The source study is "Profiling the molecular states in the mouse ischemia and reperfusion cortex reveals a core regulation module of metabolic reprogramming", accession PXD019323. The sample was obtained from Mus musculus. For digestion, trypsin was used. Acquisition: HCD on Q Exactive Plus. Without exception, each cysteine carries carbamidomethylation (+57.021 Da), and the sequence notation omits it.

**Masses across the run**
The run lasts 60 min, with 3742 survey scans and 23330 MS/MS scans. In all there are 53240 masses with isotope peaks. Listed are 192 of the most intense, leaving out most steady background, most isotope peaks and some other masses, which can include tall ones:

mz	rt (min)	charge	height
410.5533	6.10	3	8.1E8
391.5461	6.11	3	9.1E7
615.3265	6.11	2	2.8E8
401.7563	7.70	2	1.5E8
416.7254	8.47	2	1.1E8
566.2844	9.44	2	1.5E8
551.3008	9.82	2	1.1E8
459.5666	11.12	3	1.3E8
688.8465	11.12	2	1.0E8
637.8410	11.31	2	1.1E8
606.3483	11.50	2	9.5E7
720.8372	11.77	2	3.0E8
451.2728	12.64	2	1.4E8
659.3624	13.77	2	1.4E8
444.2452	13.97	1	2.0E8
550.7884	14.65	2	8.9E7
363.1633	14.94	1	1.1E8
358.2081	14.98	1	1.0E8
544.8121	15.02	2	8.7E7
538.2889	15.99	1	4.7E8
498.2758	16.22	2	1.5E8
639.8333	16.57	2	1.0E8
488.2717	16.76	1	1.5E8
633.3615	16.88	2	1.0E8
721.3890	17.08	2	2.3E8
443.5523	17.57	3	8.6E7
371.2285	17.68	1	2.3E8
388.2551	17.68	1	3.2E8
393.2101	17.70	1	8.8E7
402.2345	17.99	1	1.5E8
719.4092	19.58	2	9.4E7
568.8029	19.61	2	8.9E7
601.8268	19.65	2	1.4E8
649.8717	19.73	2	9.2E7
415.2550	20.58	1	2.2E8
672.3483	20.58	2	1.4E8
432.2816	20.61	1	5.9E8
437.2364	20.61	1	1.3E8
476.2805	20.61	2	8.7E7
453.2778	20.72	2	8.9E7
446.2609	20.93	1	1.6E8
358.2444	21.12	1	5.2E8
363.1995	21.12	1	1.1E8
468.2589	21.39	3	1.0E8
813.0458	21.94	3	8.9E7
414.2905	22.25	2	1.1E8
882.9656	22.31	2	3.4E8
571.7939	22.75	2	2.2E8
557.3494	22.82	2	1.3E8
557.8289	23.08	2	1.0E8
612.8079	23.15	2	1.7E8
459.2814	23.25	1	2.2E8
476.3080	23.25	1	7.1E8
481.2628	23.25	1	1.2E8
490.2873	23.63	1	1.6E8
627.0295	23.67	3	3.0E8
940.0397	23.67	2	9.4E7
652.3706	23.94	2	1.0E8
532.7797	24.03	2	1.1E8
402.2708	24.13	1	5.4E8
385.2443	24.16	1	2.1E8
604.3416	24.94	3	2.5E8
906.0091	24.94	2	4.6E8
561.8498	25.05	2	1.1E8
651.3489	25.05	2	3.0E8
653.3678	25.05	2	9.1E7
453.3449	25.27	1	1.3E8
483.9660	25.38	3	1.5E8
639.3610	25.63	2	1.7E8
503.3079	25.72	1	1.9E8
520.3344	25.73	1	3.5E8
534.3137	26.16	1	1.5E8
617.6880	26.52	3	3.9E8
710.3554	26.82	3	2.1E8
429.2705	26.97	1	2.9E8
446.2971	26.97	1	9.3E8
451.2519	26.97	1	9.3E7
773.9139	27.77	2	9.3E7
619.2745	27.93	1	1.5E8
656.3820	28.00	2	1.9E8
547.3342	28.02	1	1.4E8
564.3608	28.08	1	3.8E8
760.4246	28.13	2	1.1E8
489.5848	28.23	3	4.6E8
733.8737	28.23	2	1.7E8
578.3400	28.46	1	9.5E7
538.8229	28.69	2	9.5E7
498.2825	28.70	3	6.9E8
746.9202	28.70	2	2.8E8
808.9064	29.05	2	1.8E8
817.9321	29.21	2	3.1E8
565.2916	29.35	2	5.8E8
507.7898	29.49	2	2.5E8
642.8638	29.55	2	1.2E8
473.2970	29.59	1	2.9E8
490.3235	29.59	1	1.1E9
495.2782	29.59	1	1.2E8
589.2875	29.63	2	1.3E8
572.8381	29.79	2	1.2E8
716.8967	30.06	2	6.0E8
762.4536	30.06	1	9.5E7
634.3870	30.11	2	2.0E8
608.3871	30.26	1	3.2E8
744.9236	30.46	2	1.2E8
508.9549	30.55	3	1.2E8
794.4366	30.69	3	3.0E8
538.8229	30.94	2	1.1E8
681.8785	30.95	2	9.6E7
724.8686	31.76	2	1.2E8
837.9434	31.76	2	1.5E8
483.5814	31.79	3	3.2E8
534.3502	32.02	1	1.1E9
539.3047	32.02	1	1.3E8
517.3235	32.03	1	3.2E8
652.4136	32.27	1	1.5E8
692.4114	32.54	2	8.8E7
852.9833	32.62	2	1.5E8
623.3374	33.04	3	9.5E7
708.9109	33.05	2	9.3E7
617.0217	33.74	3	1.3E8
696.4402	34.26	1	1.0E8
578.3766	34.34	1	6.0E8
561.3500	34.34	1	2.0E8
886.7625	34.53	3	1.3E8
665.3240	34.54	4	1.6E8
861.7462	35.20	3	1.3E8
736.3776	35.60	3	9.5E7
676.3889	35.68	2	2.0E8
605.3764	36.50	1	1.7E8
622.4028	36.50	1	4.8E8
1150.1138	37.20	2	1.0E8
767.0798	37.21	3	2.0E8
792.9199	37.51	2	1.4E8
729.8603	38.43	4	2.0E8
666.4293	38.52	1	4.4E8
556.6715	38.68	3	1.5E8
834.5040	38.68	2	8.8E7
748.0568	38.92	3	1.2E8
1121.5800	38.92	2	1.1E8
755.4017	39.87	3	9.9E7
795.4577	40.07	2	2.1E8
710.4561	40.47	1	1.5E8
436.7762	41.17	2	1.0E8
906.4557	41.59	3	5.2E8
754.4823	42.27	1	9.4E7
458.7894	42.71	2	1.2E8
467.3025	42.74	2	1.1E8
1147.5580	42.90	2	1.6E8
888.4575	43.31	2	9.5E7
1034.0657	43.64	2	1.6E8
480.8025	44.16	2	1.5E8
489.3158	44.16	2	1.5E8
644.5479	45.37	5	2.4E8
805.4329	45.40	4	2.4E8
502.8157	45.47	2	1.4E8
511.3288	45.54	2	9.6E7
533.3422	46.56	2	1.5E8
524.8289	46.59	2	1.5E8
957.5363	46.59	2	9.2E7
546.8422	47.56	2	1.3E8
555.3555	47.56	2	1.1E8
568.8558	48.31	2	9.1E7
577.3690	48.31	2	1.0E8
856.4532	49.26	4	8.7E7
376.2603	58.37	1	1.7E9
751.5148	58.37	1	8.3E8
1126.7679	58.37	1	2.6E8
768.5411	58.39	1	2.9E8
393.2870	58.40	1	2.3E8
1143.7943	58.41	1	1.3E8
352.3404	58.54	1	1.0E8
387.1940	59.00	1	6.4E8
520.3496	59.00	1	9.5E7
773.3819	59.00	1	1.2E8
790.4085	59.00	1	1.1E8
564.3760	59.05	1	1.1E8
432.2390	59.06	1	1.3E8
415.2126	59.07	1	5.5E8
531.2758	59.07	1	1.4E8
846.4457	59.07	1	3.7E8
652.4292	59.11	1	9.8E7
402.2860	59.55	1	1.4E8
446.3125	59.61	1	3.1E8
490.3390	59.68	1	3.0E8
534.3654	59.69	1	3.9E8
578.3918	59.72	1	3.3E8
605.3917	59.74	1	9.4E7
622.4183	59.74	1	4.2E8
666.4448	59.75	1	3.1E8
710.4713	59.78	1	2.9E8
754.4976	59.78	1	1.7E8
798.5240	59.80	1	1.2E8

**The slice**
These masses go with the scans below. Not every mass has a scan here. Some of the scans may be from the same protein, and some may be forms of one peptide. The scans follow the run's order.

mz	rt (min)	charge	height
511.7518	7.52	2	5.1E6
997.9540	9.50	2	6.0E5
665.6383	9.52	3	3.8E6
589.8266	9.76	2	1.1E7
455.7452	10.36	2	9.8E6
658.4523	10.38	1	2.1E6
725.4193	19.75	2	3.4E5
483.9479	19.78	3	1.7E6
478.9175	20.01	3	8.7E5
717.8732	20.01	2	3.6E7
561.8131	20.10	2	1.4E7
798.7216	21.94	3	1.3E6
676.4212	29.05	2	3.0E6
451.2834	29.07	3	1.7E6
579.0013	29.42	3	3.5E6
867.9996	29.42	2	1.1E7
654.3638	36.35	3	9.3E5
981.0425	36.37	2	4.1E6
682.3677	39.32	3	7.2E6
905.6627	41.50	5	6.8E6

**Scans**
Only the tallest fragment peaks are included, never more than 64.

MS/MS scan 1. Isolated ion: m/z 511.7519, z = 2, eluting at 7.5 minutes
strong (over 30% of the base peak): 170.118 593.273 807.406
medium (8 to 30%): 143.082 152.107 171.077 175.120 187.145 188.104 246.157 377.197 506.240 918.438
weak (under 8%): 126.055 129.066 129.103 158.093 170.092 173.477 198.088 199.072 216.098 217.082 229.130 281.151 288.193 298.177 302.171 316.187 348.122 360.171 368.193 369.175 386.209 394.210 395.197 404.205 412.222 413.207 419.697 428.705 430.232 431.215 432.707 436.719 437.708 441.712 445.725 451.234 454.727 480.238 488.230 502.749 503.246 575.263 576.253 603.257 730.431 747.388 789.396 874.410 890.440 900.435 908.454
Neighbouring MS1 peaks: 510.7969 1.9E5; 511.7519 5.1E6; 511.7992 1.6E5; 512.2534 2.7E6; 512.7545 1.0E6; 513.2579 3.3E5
Possible peptides: {"NTK[hydroxyisobutyryl]SEMAR": 0.90}
Protein: Alpha-internexin (Ina, P46660)
Explained peaks:
175.120: y1
246.157: y2
377.197: y3
506.240: y4
593.273: y5
807.406: y6
404.205: y6++
908.454: y7
454.727: y7++
216.098: b2
430.232: b3
158.093: y1-NH3
229.130: y2-NH3
360.171: y3-NH3
488.230: y4-H2O
575.263: y5-H2O
789.396: y6-H2O
395.197: y6-H2O++
890.440: y7-H2O
445.725: y7-H2O++
198.088: b2-H2O
199.072: b2-NH3
412.222: b3-H2O
413.207: b3-NH3
188.104: a2
502.749: precursor-H2O++
217.082: internal SE
288.193: internal TK[hydroxyisobutyryl]-CO
298.177: internal TK[hydroxyisobutyryl]-H2O
302.171: internal K[hydroxyisobutyryl]S
316.187: internal TK[hydroxyisobutyryl]
348.122: internal SEM
431.215: internal K[hydroxyisobutyryl]SE
503.246: precursor-H2O++ isotope

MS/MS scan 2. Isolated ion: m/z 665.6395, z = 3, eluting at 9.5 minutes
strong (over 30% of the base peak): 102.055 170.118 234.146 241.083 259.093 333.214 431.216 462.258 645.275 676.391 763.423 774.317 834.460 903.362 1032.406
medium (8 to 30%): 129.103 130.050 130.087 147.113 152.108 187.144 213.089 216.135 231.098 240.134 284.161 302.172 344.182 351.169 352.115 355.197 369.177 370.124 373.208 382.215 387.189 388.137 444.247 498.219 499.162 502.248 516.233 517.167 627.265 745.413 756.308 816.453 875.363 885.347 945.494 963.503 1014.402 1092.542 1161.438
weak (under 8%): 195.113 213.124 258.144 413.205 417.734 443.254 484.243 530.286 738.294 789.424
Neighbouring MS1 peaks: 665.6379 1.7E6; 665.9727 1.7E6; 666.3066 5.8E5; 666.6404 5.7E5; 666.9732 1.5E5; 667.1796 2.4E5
Possible peptides: {"KEEEEEEEEASK[hydroxyisobutyryl]EVSK": 0.90}
Protein: Alpha-internexin (Ina, P46660)
Explained peaks:
147.113: y1
234.146: y2
333.214: y3
462.258: y4
676.391: y5
763.423: y6
382.215: y6++
834.460: y7
417.734: y7++
963.503: y8
1092.542: y9
258.144: b2
387.189: b3
516.233: b4
645.275: b5
774.317: b6
903.362: b7
1032.406: b8
1161.438: b9
129.103: y1-H2O
130.087: y1-NH3
216.135: y2-H2O
444.247: y4-H2O
745.413: y6-H2O
373.208: y6-H2O++
816.453: y7-H2O
945.494: y8-H2O
240.134: b2-H2O
369.177: b3-H2O
498.219: b4-H2O
627.265: b5-H2O
756.308: b6-H2O
885.347: b7-H2O
1014.402: b8-H2O
875.363: a7
231.098: internal EE-CO
241.083: internal EE-H2O
259.093: internal EE
284.161: internal SK[hydroxyisobutyryl]-H2O
302.172: internal SK[hydroxyisobutyryl]
344.182: internal K[hydroxyisobutyryl]E
370.124: internal EEE-H2O
388.137: internal EEE
413.205: internal SK[hydroxyisobutyryl]E-H2O
431.216: internal SK[hydroxyisobutyryl]E
443.254: internal K[hydroxyisobutyryl]EV
530.286: internal SK[hydroxyisobutyryl]EV
102.055: immonium E

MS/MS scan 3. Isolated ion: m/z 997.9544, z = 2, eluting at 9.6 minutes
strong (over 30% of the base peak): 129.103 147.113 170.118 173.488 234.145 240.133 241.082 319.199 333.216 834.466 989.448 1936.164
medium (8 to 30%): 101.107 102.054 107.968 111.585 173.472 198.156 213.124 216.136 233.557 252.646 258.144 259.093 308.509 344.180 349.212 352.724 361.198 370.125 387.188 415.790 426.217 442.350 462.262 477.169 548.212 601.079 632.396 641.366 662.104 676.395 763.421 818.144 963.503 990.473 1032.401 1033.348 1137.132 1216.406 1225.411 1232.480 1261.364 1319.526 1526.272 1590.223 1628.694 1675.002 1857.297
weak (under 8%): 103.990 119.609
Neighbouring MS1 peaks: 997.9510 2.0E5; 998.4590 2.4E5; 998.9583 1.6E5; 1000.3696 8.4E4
The same neutral mass as scan 2, at another charge and at about the same time. The peaks in common include that scan's y1, y2, y3, y4, y5, y6, y7 and y8.
Possible peptides: {"KEEEEEEEEASK[hydroxyisobutyryl]EVSK": 0.90}
Protein: Alpha-internexin (Ina, P46660)
Explained peaks:
147.113: y1
234.145: y2
333.216: y3
462.262: y4
676.395: y5
763.421: y6
834.466: y7
963.503: y8
258.144: b2
387.188: b3
1032.401: b8
1232.480: b10
1319.526: b11
129.103: y1-H2O
216.136: y2-H2O
240.133: b2-H2O
101.107: a1
989.448: precursor-NH3++
102.054: immonium E

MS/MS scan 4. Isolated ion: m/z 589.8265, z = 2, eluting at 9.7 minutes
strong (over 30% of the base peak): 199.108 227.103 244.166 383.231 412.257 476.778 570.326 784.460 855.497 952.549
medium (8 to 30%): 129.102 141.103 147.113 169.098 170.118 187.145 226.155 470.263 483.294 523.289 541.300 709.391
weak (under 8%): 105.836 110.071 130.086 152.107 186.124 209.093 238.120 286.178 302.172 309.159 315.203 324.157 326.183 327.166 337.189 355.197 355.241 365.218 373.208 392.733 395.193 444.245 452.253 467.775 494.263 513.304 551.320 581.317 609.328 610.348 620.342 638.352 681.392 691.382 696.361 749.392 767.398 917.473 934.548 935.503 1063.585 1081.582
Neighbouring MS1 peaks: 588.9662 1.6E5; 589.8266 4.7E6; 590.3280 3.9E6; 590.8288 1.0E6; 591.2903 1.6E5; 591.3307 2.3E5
Possible peptides: {"PEPAK[hydroxyisobutyryl]SAPAPK": 0.90}
Protein: Histone H2B type 1-C/E/G (H2bc4, Q6ZWY9) (or a close relative)
Explained peaks:
147.113: y1
244.166: y2
315.203: y3
412.257: y4
483.294: y5
570.326: y6
784.460: y7
392.733: y7++
855.497: y8
952.549: y9
476.778: y9++
541.300: y10++
227.103: b2
324.157: b3
395.193: b4
609.328: b5
696.361: b6
767.398: b7
129.102: y1-H2O
130.086: y1-NH3
226.155: y2-H2O
467.775: y9-H2O++
1063.585: y10-H2O
209.093: b2-H2O
749.392: b7-H2O
917.473: b9-H2O
199.108: a2
581.317: precursor-NH3++
141.103: internal PA-CO
169.098: internal PA
286.178: internal AK[hydroxyisobutyryl]
302.172: internal K[hydroxyisobutyryl]S
327.166: internal SAPA
337.189: internal APAP
355.197: internal AK[hydroxyisobutyryl]S-H2O
373.208: internal AK[hydroxyisobutyryl]S
383.231: internal PAK[hydroxyisobutyryl]
444.245: internal AK[hydroxyisobutyryl]SA
470.263: internal PAK[hydroxyisobutyryl]S
638.352: internal PAK[hydroxyisobutyryl]SAP

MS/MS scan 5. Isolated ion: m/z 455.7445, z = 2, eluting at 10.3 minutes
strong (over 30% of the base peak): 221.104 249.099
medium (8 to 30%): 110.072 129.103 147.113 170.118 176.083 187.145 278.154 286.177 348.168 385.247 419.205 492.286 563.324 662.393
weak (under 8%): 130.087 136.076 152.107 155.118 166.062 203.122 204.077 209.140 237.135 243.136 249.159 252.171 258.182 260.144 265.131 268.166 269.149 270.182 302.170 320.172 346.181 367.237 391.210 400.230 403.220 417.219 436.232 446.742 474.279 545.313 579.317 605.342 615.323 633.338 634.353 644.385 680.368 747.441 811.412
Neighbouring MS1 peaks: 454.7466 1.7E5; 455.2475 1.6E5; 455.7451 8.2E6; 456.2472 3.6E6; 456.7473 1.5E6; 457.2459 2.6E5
Possible peptides: {"VMTSK[hydroxyisobutyryl]MK": 0.40}
Protein: Glypican-4 (Gpc4, P51655), if the peptide is right
Explained peaks:
147.113: y1
278.154: y2
492.286: y3
579.317: y4
680.368: y5
811.412: y6
129.103: y1-H2O
130.087: y1-NH3
260.144: y2-H2O
474.279: y3-H2O
615.323: b5-H2O
203.122: a2

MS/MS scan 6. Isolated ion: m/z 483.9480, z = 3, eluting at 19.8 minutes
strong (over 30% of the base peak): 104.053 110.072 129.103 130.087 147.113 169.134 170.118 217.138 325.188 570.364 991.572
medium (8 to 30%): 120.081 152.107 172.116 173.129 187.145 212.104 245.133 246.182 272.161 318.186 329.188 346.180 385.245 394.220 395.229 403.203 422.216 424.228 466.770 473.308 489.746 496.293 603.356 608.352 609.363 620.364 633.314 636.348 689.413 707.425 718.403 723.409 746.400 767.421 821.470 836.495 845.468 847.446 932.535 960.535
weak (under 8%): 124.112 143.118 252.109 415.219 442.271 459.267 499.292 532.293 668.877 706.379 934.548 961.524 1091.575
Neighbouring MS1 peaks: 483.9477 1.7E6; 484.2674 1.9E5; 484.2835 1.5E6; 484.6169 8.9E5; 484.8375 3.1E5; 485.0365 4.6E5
Possible peptides: {"IMK[hydroxyisobutyryl]GLNHPNIVK": 0.90}
Protein: MAP/microtubule affinity-regulating kinase 4 (Mark4, Q8CIP4)
Explained peaks:
147.113: y1
246.182: y2
473.308: y4
570.364: y5
707.425: y6
821.470: y7
934.548: y8
991.572: y9
496.293: y9++
603.356: y10++
668.877: y11++
245.133: b2
459.267: b3
1091.575: b9
129.103: y1-H2O
130.087: y1-NH3
217.138: a2
325.188: internal PNI
385.245: internal K[hydroxyisobutyryl]GL
403.203: internal MK[hydroxyisobutyryl]G
422.216: internal GLNH
499.292: internal K[hydroxyisobutyryl]GLN
104.053: immonium M
110.072: immonium H

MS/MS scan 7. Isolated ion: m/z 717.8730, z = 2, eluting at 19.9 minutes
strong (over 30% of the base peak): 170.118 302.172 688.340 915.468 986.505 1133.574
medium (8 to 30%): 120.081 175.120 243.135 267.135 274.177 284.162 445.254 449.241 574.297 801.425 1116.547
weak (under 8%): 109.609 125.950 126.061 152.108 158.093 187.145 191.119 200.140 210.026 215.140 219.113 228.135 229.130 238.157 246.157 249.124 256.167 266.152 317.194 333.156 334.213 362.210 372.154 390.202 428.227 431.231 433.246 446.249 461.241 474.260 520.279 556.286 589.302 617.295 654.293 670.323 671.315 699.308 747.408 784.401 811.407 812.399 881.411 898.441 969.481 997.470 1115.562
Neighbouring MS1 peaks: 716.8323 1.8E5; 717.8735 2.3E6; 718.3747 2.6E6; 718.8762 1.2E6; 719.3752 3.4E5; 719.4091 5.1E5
Possible peptides: {"SK[hydroxyisobutyryl]FANLNEQAAR": 0.90}
Protein: Alpha-internexin (Ina, P46660)
Explained peaks:
175.120: y1
246.157: y2
317.194: y3
445.254: y4
574.297: y5
688.340: y6
801.425: y7
915.468: y8
986.505: y9
1133.574: y10
302.172: b2
449.241: b3
520.279: b4
747.408: b6
431.231: b7++
158.093: y1-NH3
229.130: y2-NH3
428.227: y4-NH3
556.286: y5-H2O
670.323: y6-H2O
671.315: y6-NH3
784.401: y7-NH3
898.441: y8-NH3
969.481: y9-NH3
1115.562: y10-H2O
1116.547: y10-NH3
284.162: b2-H2O
617.295: b5-NH3
274.177: a2
191.119: internal FA-CO
200.140: internal NL-CO
219.113: internal FA
228.135: internal NL
333.156: internal FAN
334.213: internal K[hydroxyisobutyryl]F-CO
362.210: internal K[hydroxyisobutyryl]F
372.154: internal NEQ
433.246: internal K[hydroxyisobutyryl]FA
120.081: immonium F

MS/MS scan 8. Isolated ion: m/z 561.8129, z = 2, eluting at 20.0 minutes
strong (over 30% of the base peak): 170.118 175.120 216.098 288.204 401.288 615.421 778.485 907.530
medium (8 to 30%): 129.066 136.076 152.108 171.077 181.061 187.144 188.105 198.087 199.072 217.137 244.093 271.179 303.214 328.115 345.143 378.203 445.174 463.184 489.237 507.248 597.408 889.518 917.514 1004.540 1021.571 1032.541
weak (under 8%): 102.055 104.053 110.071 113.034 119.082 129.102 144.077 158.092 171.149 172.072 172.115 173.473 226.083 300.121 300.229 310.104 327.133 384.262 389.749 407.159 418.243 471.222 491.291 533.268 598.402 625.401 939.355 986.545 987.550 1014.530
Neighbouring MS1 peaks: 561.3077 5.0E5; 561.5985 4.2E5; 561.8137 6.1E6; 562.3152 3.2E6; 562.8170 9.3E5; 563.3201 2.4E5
Possible peptides: {"TNEYK[hydroxyisobutyryl]IIR": 0.90}
Protein: Alpha-internexin (Ina, P46660)
Explained peaks:
175.120: y1
288.204: y2
401.288: y3
615.421: y4
778.485: y5
389.749: y5++
907.530: y6
1021.571: y7
216.098: b2
345.143: b3
158.092: y1-NH3
271.179: y2-NH3
384.262: y3-NH3
597.408: y4-H2O
889.518: y6-H2O
1004.540: y7-NH3
198.087: b2-H2O
199.072: b2-NH3
327.133: b3-H2O
328.115: b3-NH3
188.105: a2
226.083: internal NE-H2O
244.093: internal NE
378.203: internal YK[hydroxyisobutyryl]
407.159: internal NEY
489.237: internal EYK[hydroxyisobutyryl]-H2O
491.291: internal YK[hydroxyisobutyryl]I
507.248: internal EYK[hydroxyisobutyryl]
102.055: immonium E
136.076: immonium Y

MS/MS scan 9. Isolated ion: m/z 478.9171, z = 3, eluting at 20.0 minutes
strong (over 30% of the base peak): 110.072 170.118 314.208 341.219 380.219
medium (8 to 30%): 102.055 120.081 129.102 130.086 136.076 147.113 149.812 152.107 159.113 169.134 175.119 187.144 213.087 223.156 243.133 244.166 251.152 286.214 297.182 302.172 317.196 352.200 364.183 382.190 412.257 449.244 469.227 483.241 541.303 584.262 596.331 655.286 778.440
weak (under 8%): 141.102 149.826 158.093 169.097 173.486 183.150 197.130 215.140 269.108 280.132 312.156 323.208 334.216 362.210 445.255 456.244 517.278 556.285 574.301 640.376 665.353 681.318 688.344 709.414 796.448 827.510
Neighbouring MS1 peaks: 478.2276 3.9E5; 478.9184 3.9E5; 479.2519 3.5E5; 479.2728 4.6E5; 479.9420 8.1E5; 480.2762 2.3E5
Possible peptides: {"SK[hydroxyisobutyryl]FANLNEQAAR": 0.40}
Protein: Alpha-internexin (Ina, P46660), if the peptide is right
Explained peaks:
175.119: y1
317.196: y3
445.255: y4
574.301: y5
688.344: y6
302.172: b2
449.244: b3
158.093: y1-NH3
556.285: y5-H2O
665.353: y11-H2O++
102.055: immonium E
120.081: immonium F

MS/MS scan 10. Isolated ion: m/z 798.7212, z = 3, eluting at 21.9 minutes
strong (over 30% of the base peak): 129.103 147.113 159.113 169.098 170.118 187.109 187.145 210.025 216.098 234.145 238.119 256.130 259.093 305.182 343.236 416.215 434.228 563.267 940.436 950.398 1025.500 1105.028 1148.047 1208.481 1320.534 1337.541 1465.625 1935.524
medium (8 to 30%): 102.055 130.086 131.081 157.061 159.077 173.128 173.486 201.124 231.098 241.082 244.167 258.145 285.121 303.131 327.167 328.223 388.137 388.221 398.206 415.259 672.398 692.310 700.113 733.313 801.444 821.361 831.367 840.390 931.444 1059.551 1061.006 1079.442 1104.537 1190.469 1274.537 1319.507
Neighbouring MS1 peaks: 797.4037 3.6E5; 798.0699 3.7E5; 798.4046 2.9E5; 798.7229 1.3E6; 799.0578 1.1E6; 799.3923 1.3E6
Possible peptides: {"VSSAGLSLK[hydroxyisobutyryl]KEEEEEEEEASK": 0.85}
Protein: Alpha-internexin (Ina, P46660)
Explained peaks:
147.113: y1
234.145: y2
305.182: y3
434.228: y4
563.267: y5
692.310: y6
821.361: y7
950.398: y8
1079.442: y9
1208.481: y10
1337.541: y11
1465.625: y12
733.313: y12++
840.390: y13++
940.436: y15++
1025.500: y17++
1061.006: y18++
1104.537: y19++
1148.047: y20++
187.109: b2
129.103: y1-H2O
130.086: y1-NH3
416.215: y4-H2O
1190.469: y10-H2O
1319.507: y11-H2O
831.367: y13-H2O++
931.444: y15-H2O++
169.098: b2-H2O
256.130: b3-H2O
327.167: b4-H2O
159.113: a2
131.081: internal SA-CO
159.077: internal SA
173.128: internal LS-CO
201.124: internal LS
216.098: internal SAG
231.098: internal EE-CO
241.082: internal EE-H2O
258.145: internal KE
259.093: internal EE
303.131: internal SSAG
328.223: internal LK[hydroxyisobutyryl]
343.236: internal K[hydroxyisobutyryl]K
388.137: internal EEE
415.259: internal SLK[hydroxyisobutyryl]
102.055: immonium E

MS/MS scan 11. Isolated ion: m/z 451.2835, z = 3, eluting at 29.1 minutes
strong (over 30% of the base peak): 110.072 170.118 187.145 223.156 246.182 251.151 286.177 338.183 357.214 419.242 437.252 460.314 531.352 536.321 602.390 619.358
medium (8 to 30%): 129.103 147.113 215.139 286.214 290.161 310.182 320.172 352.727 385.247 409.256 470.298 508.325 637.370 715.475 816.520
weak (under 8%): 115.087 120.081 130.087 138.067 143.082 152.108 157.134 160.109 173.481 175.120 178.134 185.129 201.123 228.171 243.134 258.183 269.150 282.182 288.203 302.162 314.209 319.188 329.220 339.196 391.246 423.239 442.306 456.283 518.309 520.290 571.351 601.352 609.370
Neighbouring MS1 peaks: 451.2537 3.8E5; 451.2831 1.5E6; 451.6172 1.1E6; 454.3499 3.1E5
Possible peptides: {"HLSVVTLAAK[hydroxyisobutyryl]VK": 0.90}
Protein: COP9 signalosome complex subunit 7a (Cops7a, Q9CZ04)
Explained peaks:
147.113: y1
246.182: y2
460.314: y3
531.352: y4
602.390: y5
715.475: y6
816.520: y7
251.151: b2
338.183: b3
437.252: b4
536.321: b5
637.370: b6
319.188: b6++
129.103: y1-H2O
130.087: y1-NH3
228.171: y2-H2O
442.306: y3-H2O
320.172: b3-H2O
419.242: b4-H2O
518.309: b5-H2O
619.358: b6-H2O
223.156: a2
409.256: a4
508.325: a5
609.370: a6
115.087: internal AA-CO
143.082: internal AA
157.134: internal LA-CO
185.129: internal LA
187.145: internal TL-CO
201.123: internal LS
215.139: internal TL
258.183: internal AK[hydroxyisobutyryl]-CO
286.177: internal AK[hydroxyisobutyryl]
286.214: internal K[hydroxyisobutyryl]V-CO
314.209: internal K[hydroxyisobutyryl]V
357.214: internal AAK[hydroxyisobutyryl]
385.247: internal AK[hydroxyisobutyryl]V
456.283: internal AAK[hydroxyisobutyryl]V
470.298: internal LAAK[hydroxyisobutyryl]
110.072: immonium H

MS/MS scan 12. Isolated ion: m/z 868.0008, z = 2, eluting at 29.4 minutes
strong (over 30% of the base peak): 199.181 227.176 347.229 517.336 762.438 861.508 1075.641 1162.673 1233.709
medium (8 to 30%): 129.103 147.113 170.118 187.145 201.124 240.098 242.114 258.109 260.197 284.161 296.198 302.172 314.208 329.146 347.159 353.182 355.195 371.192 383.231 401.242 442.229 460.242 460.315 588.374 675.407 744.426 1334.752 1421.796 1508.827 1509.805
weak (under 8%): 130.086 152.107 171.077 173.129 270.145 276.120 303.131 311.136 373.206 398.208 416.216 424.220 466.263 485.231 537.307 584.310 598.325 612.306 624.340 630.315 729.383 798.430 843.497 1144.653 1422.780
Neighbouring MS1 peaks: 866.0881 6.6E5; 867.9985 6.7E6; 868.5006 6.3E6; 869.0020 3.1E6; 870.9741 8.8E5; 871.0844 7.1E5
Possible peptides: {"ILSSTASK[hydroxyisobutyryl]VSSAGLSLK": 0.90}
Protein: Alpha-internexin (Ina, P46660)
Explained peaks:
147.113: y1
260.197: y2
347.229: y3
460.315: y4
517.336: y5
588.374: y6
675.407: y7
762.438: y8
861.508: y9
1075.641: y10
1162.673: y11
1233.709: y12
1334.752: y13
1421.796: y14
1508.827: y15
227.176: b2
314.208: b3
401.242: b4
129.103: y1-H2O
130.086: y1-NH3
744.426: y8-H2O
373.206: y8-NH3++
843.497: y9-H2O
1144.653: y11-H2O
296.198: b3-H2O
383.231: b4-H2O
199.181: a2
173.129: internal LS-CO
201.124: internal LS
258.109: internal SST-H2O
276.120: internal SST
284.161: internal SK[hydroxyisobutyryl]-H2O
302.172: internal SK[hydroxyisobutyryl]
303.131: internal SSAG
347.159: internal SSTA

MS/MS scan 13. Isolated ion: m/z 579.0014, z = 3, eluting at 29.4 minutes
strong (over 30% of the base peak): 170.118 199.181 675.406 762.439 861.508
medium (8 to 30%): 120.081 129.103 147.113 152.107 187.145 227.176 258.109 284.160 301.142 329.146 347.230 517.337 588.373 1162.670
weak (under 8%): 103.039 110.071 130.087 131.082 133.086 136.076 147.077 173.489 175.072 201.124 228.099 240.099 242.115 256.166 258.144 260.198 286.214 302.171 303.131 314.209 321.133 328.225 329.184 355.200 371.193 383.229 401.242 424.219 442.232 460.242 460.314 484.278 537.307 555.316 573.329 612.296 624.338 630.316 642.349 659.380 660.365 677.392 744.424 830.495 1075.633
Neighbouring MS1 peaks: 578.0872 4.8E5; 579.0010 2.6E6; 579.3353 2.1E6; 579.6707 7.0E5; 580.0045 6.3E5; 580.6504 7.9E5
The same neutral mass as scan 12, at another charge and at about the same time. The peaks in common include that scan's y4, y5, y6, y7, y8, y9, y10 and y11.
Possible peptides: {"ILSSTASK[hydroxyisobutyryl]VSSAGLSLK": 0.90}
Protein: Alpha-internexin (Ina, P46660)
Explained peaks:
147.113: y1
260.198: y2
347.230: y3
460.314: y4
517.337: y5
588.373: y6
675.406: y7
762.439: y8
861.508: y9
1075.633: y10
1162.670: y11
227.176: b2
314.209: b3
401.242: b4
573.329: b6
660.365: b7
129.103: y1-H2O
130.087: y1-NH3
744.424: y8-H2O
383.229: b4-H2O
484.278: b5-H2O
555.316: b6-H2O
642.349: b7-H2O
199.181: a2
286.214: a3
147.077: internal SS-CO
175.072: internal SS
201.124: internal LS
258.144: internal GLS
284.160: internal SK[hydroxyisobutyryl]-H2O
302.171: internal SK[hydroxyisobutyryl]
303.131: internal SSAG
329.184: internal SAGL

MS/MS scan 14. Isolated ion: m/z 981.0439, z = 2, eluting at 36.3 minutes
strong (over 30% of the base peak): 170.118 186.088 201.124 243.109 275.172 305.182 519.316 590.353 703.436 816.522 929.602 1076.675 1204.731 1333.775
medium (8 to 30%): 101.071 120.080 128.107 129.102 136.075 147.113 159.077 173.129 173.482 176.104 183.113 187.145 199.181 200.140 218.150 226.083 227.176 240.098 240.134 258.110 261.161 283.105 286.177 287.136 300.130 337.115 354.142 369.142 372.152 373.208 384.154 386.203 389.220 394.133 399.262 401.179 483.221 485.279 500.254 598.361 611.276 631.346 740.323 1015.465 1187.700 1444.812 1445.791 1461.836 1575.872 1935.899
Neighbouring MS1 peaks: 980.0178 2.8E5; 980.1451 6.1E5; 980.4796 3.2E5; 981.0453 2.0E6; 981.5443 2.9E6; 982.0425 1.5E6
Possible peptides: {"VTGQNQEQFLLLAK[hydroxyisobutyryl]SAK": 0.90}
Protein: COP9 signalosome complex subunit 7a (Cops7a, Q9CZ04)
Explained peaks:
147.113: y1
218.150: y2
305.182: y3
519.316: y4
590.353: y5
703.436: y6
816.522: y7
929.602: y8
1076.675: y9
1204.731: y10
1333.775: y11
1461.836: y12
1575.872: y13
201.124: b2
386.203: b4
129.102: y1-H2O
200.140: y2-H2O
1187.700: y10-NH3
1444.812: y12-NH3
183.113: b2-H2O
240.134: b3-H2O
483.221: b5-NH3
611.276: b6-NH3
740.323: b7-NH3
173.129: a2
159.077: internal TG
186.088: internal GQ
199.181: internal LL-CO
227.176: internal LL
240.098: internal QE-H2O
243.109: internal QN
258.110: internal QE
261.161: internal FL
286.177: internal AK[hydroxyisobutyryl]
287.136: internal TGQ
300.130: internal GQN
354.142: internal NQE-H2O
372.152: internal NQE
373.208: internal AK[hydroxyisobutyryl]S
389.220: internal QFL
399.262: internal LAK[hydroxyisobutyryl]
401.179: internal TGQN
101.071: immonium Q
120.080: immonium F

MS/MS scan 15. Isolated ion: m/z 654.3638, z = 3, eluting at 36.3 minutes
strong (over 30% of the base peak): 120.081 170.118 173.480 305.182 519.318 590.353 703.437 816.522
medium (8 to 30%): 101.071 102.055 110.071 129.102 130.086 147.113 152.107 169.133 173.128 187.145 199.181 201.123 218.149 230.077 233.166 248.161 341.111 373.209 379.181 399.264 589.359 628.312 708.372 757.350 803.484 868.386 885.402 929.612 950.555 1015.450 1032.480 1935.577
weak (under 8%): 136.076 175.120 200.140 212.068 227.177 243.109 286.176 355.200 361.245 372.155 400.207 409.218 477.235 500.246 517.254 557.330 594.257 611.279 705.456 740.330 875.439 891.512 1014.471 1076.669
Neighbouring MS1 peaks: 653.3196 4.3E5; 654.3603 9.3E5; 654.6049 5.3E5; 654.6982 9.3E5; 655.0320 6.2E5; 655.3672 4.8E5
Same neutral mass as scan 14, at another charge and at about the same time. The peaks in common include scan 14's y2, y3, y4, y5, y6, y7, y8 and y9.
Possible peptides: {"VTGQNQEQFLLLAK[hydroxyisobutyryl]SAK": 0.90}
Protein: COP9 signalosome complex subunit 7a (Cops7a, Q9CZ04)
Explained peaks:
147.113: y1
218.149: y2
305.182: y3
519.318: y4
590.353: y5
703.437: y6
816.522: y7
929.612: y8
1076.669: y9
201.123: b2
500.246: b5
628.312: b6
757.350: b7
885.402: b8
1032.480: b9
129.102: y1-H2O
130.086: y1-NH3
200.140: y2-H2O
611.279: b6-NH3
740.330: b7-NH3
868.386: b8-NH3
1014.471: b9-H2O
1015.450: b9-NH3
173.128: a2
199.181: internal LL-CO
227.177: internal LL
243.109: internal QN
286.176: internal AK[hydroxyisobutyryl]
355.200: internal AK[hydroxyisobutyryl]S-H2O
372.155: internal NQE
373.209: internal AK[hydroxyisobutyryl]S
399.264: internal LAK[hydroxyisobutyryl]
101.071: immonium Q
102.055: immonium E
120.081: immonium F

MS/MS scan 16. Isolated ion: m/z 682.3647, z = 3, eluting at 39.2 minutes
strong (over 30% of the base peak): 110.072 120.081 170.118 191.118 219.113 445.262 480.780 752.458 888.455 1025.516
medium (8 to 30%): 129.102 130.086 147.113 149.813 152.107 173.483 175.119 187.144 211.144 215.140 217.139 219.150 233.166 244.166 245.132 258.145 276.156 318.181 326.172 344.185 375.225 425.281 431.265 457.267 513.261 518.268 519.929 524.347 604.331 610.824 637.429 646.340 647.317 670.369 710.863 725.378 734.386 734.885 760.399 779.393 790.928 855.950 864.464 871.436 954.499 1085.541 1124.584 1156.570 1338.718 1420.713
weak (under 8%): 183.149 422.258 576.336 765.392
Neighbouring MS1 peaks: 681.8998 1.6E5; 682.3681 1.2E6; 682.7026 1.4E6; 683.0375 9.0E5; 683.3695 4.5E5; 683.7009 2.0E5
Possible peptides: {"FAVFIEK[hydroxyisobutyryl]VHQLETQNR": 0.90}
Protein: Alpha-internexin (Ina, P46660)
Explained peaks:
175.119: y1
518.268: y4
647.317: y5
760.399: y6
888.455: y7
1025.516: y8
513.261: y8++
1124.584: y9
1338.718: y10
734.386: y11++
790.928: y12++
864.464: y13++
219.113: b2
318.181: b3
871.436: y7-NH3
725.378: y11-H2O++
855.950: y13-NH3++
191.118: a2
326.172: internal EK[hydroxyisobutyryl]-H2O
344.185: internal EK[hydroxyisobutyryl]
431.265: internal AVFI
457.267: internal IEK[hydroxyisobutyryl]
110.072: immonium H
120.081: immonium F
734.885: y11++ isotope

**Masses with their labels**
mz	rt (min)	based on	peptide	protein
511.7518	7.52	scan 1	NTK[hydroxyisobutyryl]SEMAR	Ina
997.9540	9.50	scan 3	KEEEEEEEEASK[hydroxyisobutyryl]EVSK	Ina
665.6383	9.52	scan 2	KEEEEEEEEASK[hydroxyisobutyryl]EVSK	Ina
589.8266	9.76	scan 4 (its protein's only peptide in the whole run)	PEPAK[hydroxyisobutyryl]SAPAPK	H2bc4 (or a close relative) (rests on one peptide)
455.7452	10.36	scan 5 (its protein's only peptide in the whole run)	VMTSK[hydroxyisobutyryl]MK (only a guess)	Gpc4, if the peptide is right (rests on one peptide)
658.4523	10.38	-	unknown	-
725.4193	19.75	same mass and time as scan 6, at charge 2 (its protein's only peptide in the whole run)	IMK[hydroxyisobutyryl]GLNHPNIVK	Mark4 (rests on one peptide)
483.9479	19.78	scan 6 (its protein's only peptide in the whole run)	IMK[hydroxyisobutyryl]GLNHPNIVK	Mark4 (rests on one peptide)
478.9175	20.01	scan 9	SK[hydroxyisobutyryl]FANLNEQAAR (only a guess)	Ina, if the peptide is right
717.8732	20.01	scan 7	SK[hydroxyisobutyryl]FANLNEQAAR	Ina
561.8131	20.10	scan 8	TNEYK[hydroxyisobutyryl]IIR	Ina
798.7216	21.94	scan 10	VSSAGLSLK[hydroxyisobutyryl]KEEEEEEEEASK	Ina
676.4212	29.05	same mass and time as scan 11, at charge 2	HLSVVTLAAK[hydroxyisobutyryl]VK	Cops7a
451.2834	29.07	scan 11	HLSVVTLAAK[hydroxyisobutyryl]VK	Cops7a
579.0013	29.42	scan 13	ILSSTASK[hydroxyisobutyryl]VSSAGLSLK	Ina
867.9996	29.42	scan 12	ILSSTASK[hydroxyisobutyryl]VSSAGLSLK	Ina
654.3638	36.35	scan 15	VTGQNQEQFLLLAK[hydroxyisobutyryl]SAK	Cops7a
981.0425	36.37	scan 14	VTGQNQEQFLLLAK[hydroxyisobutyryl]SAK	Cops7a
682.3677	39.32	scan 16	FAVFIEK[hydroxyisobutyryl]VHQLETQNR	Ina
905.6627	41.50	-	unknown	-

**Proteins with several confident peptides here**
- Scans 1, 2, 3, 7, 8, 10, 12, 13 and 16: 7 peptides of Alpha-internexin (Ina, P46660). These scans cover residues 84-91, 105-120, 289-300, 367-374 and 431-463 of its 501 residues. Scan 9 may belong here too.
- Scans 11, 14 and 15: 2 peptides of COP9 signalosome complex subunit 7a (Cops7a, Q9CZ04). These scans cover residues 7-23 and 98-109 of its 275 residues.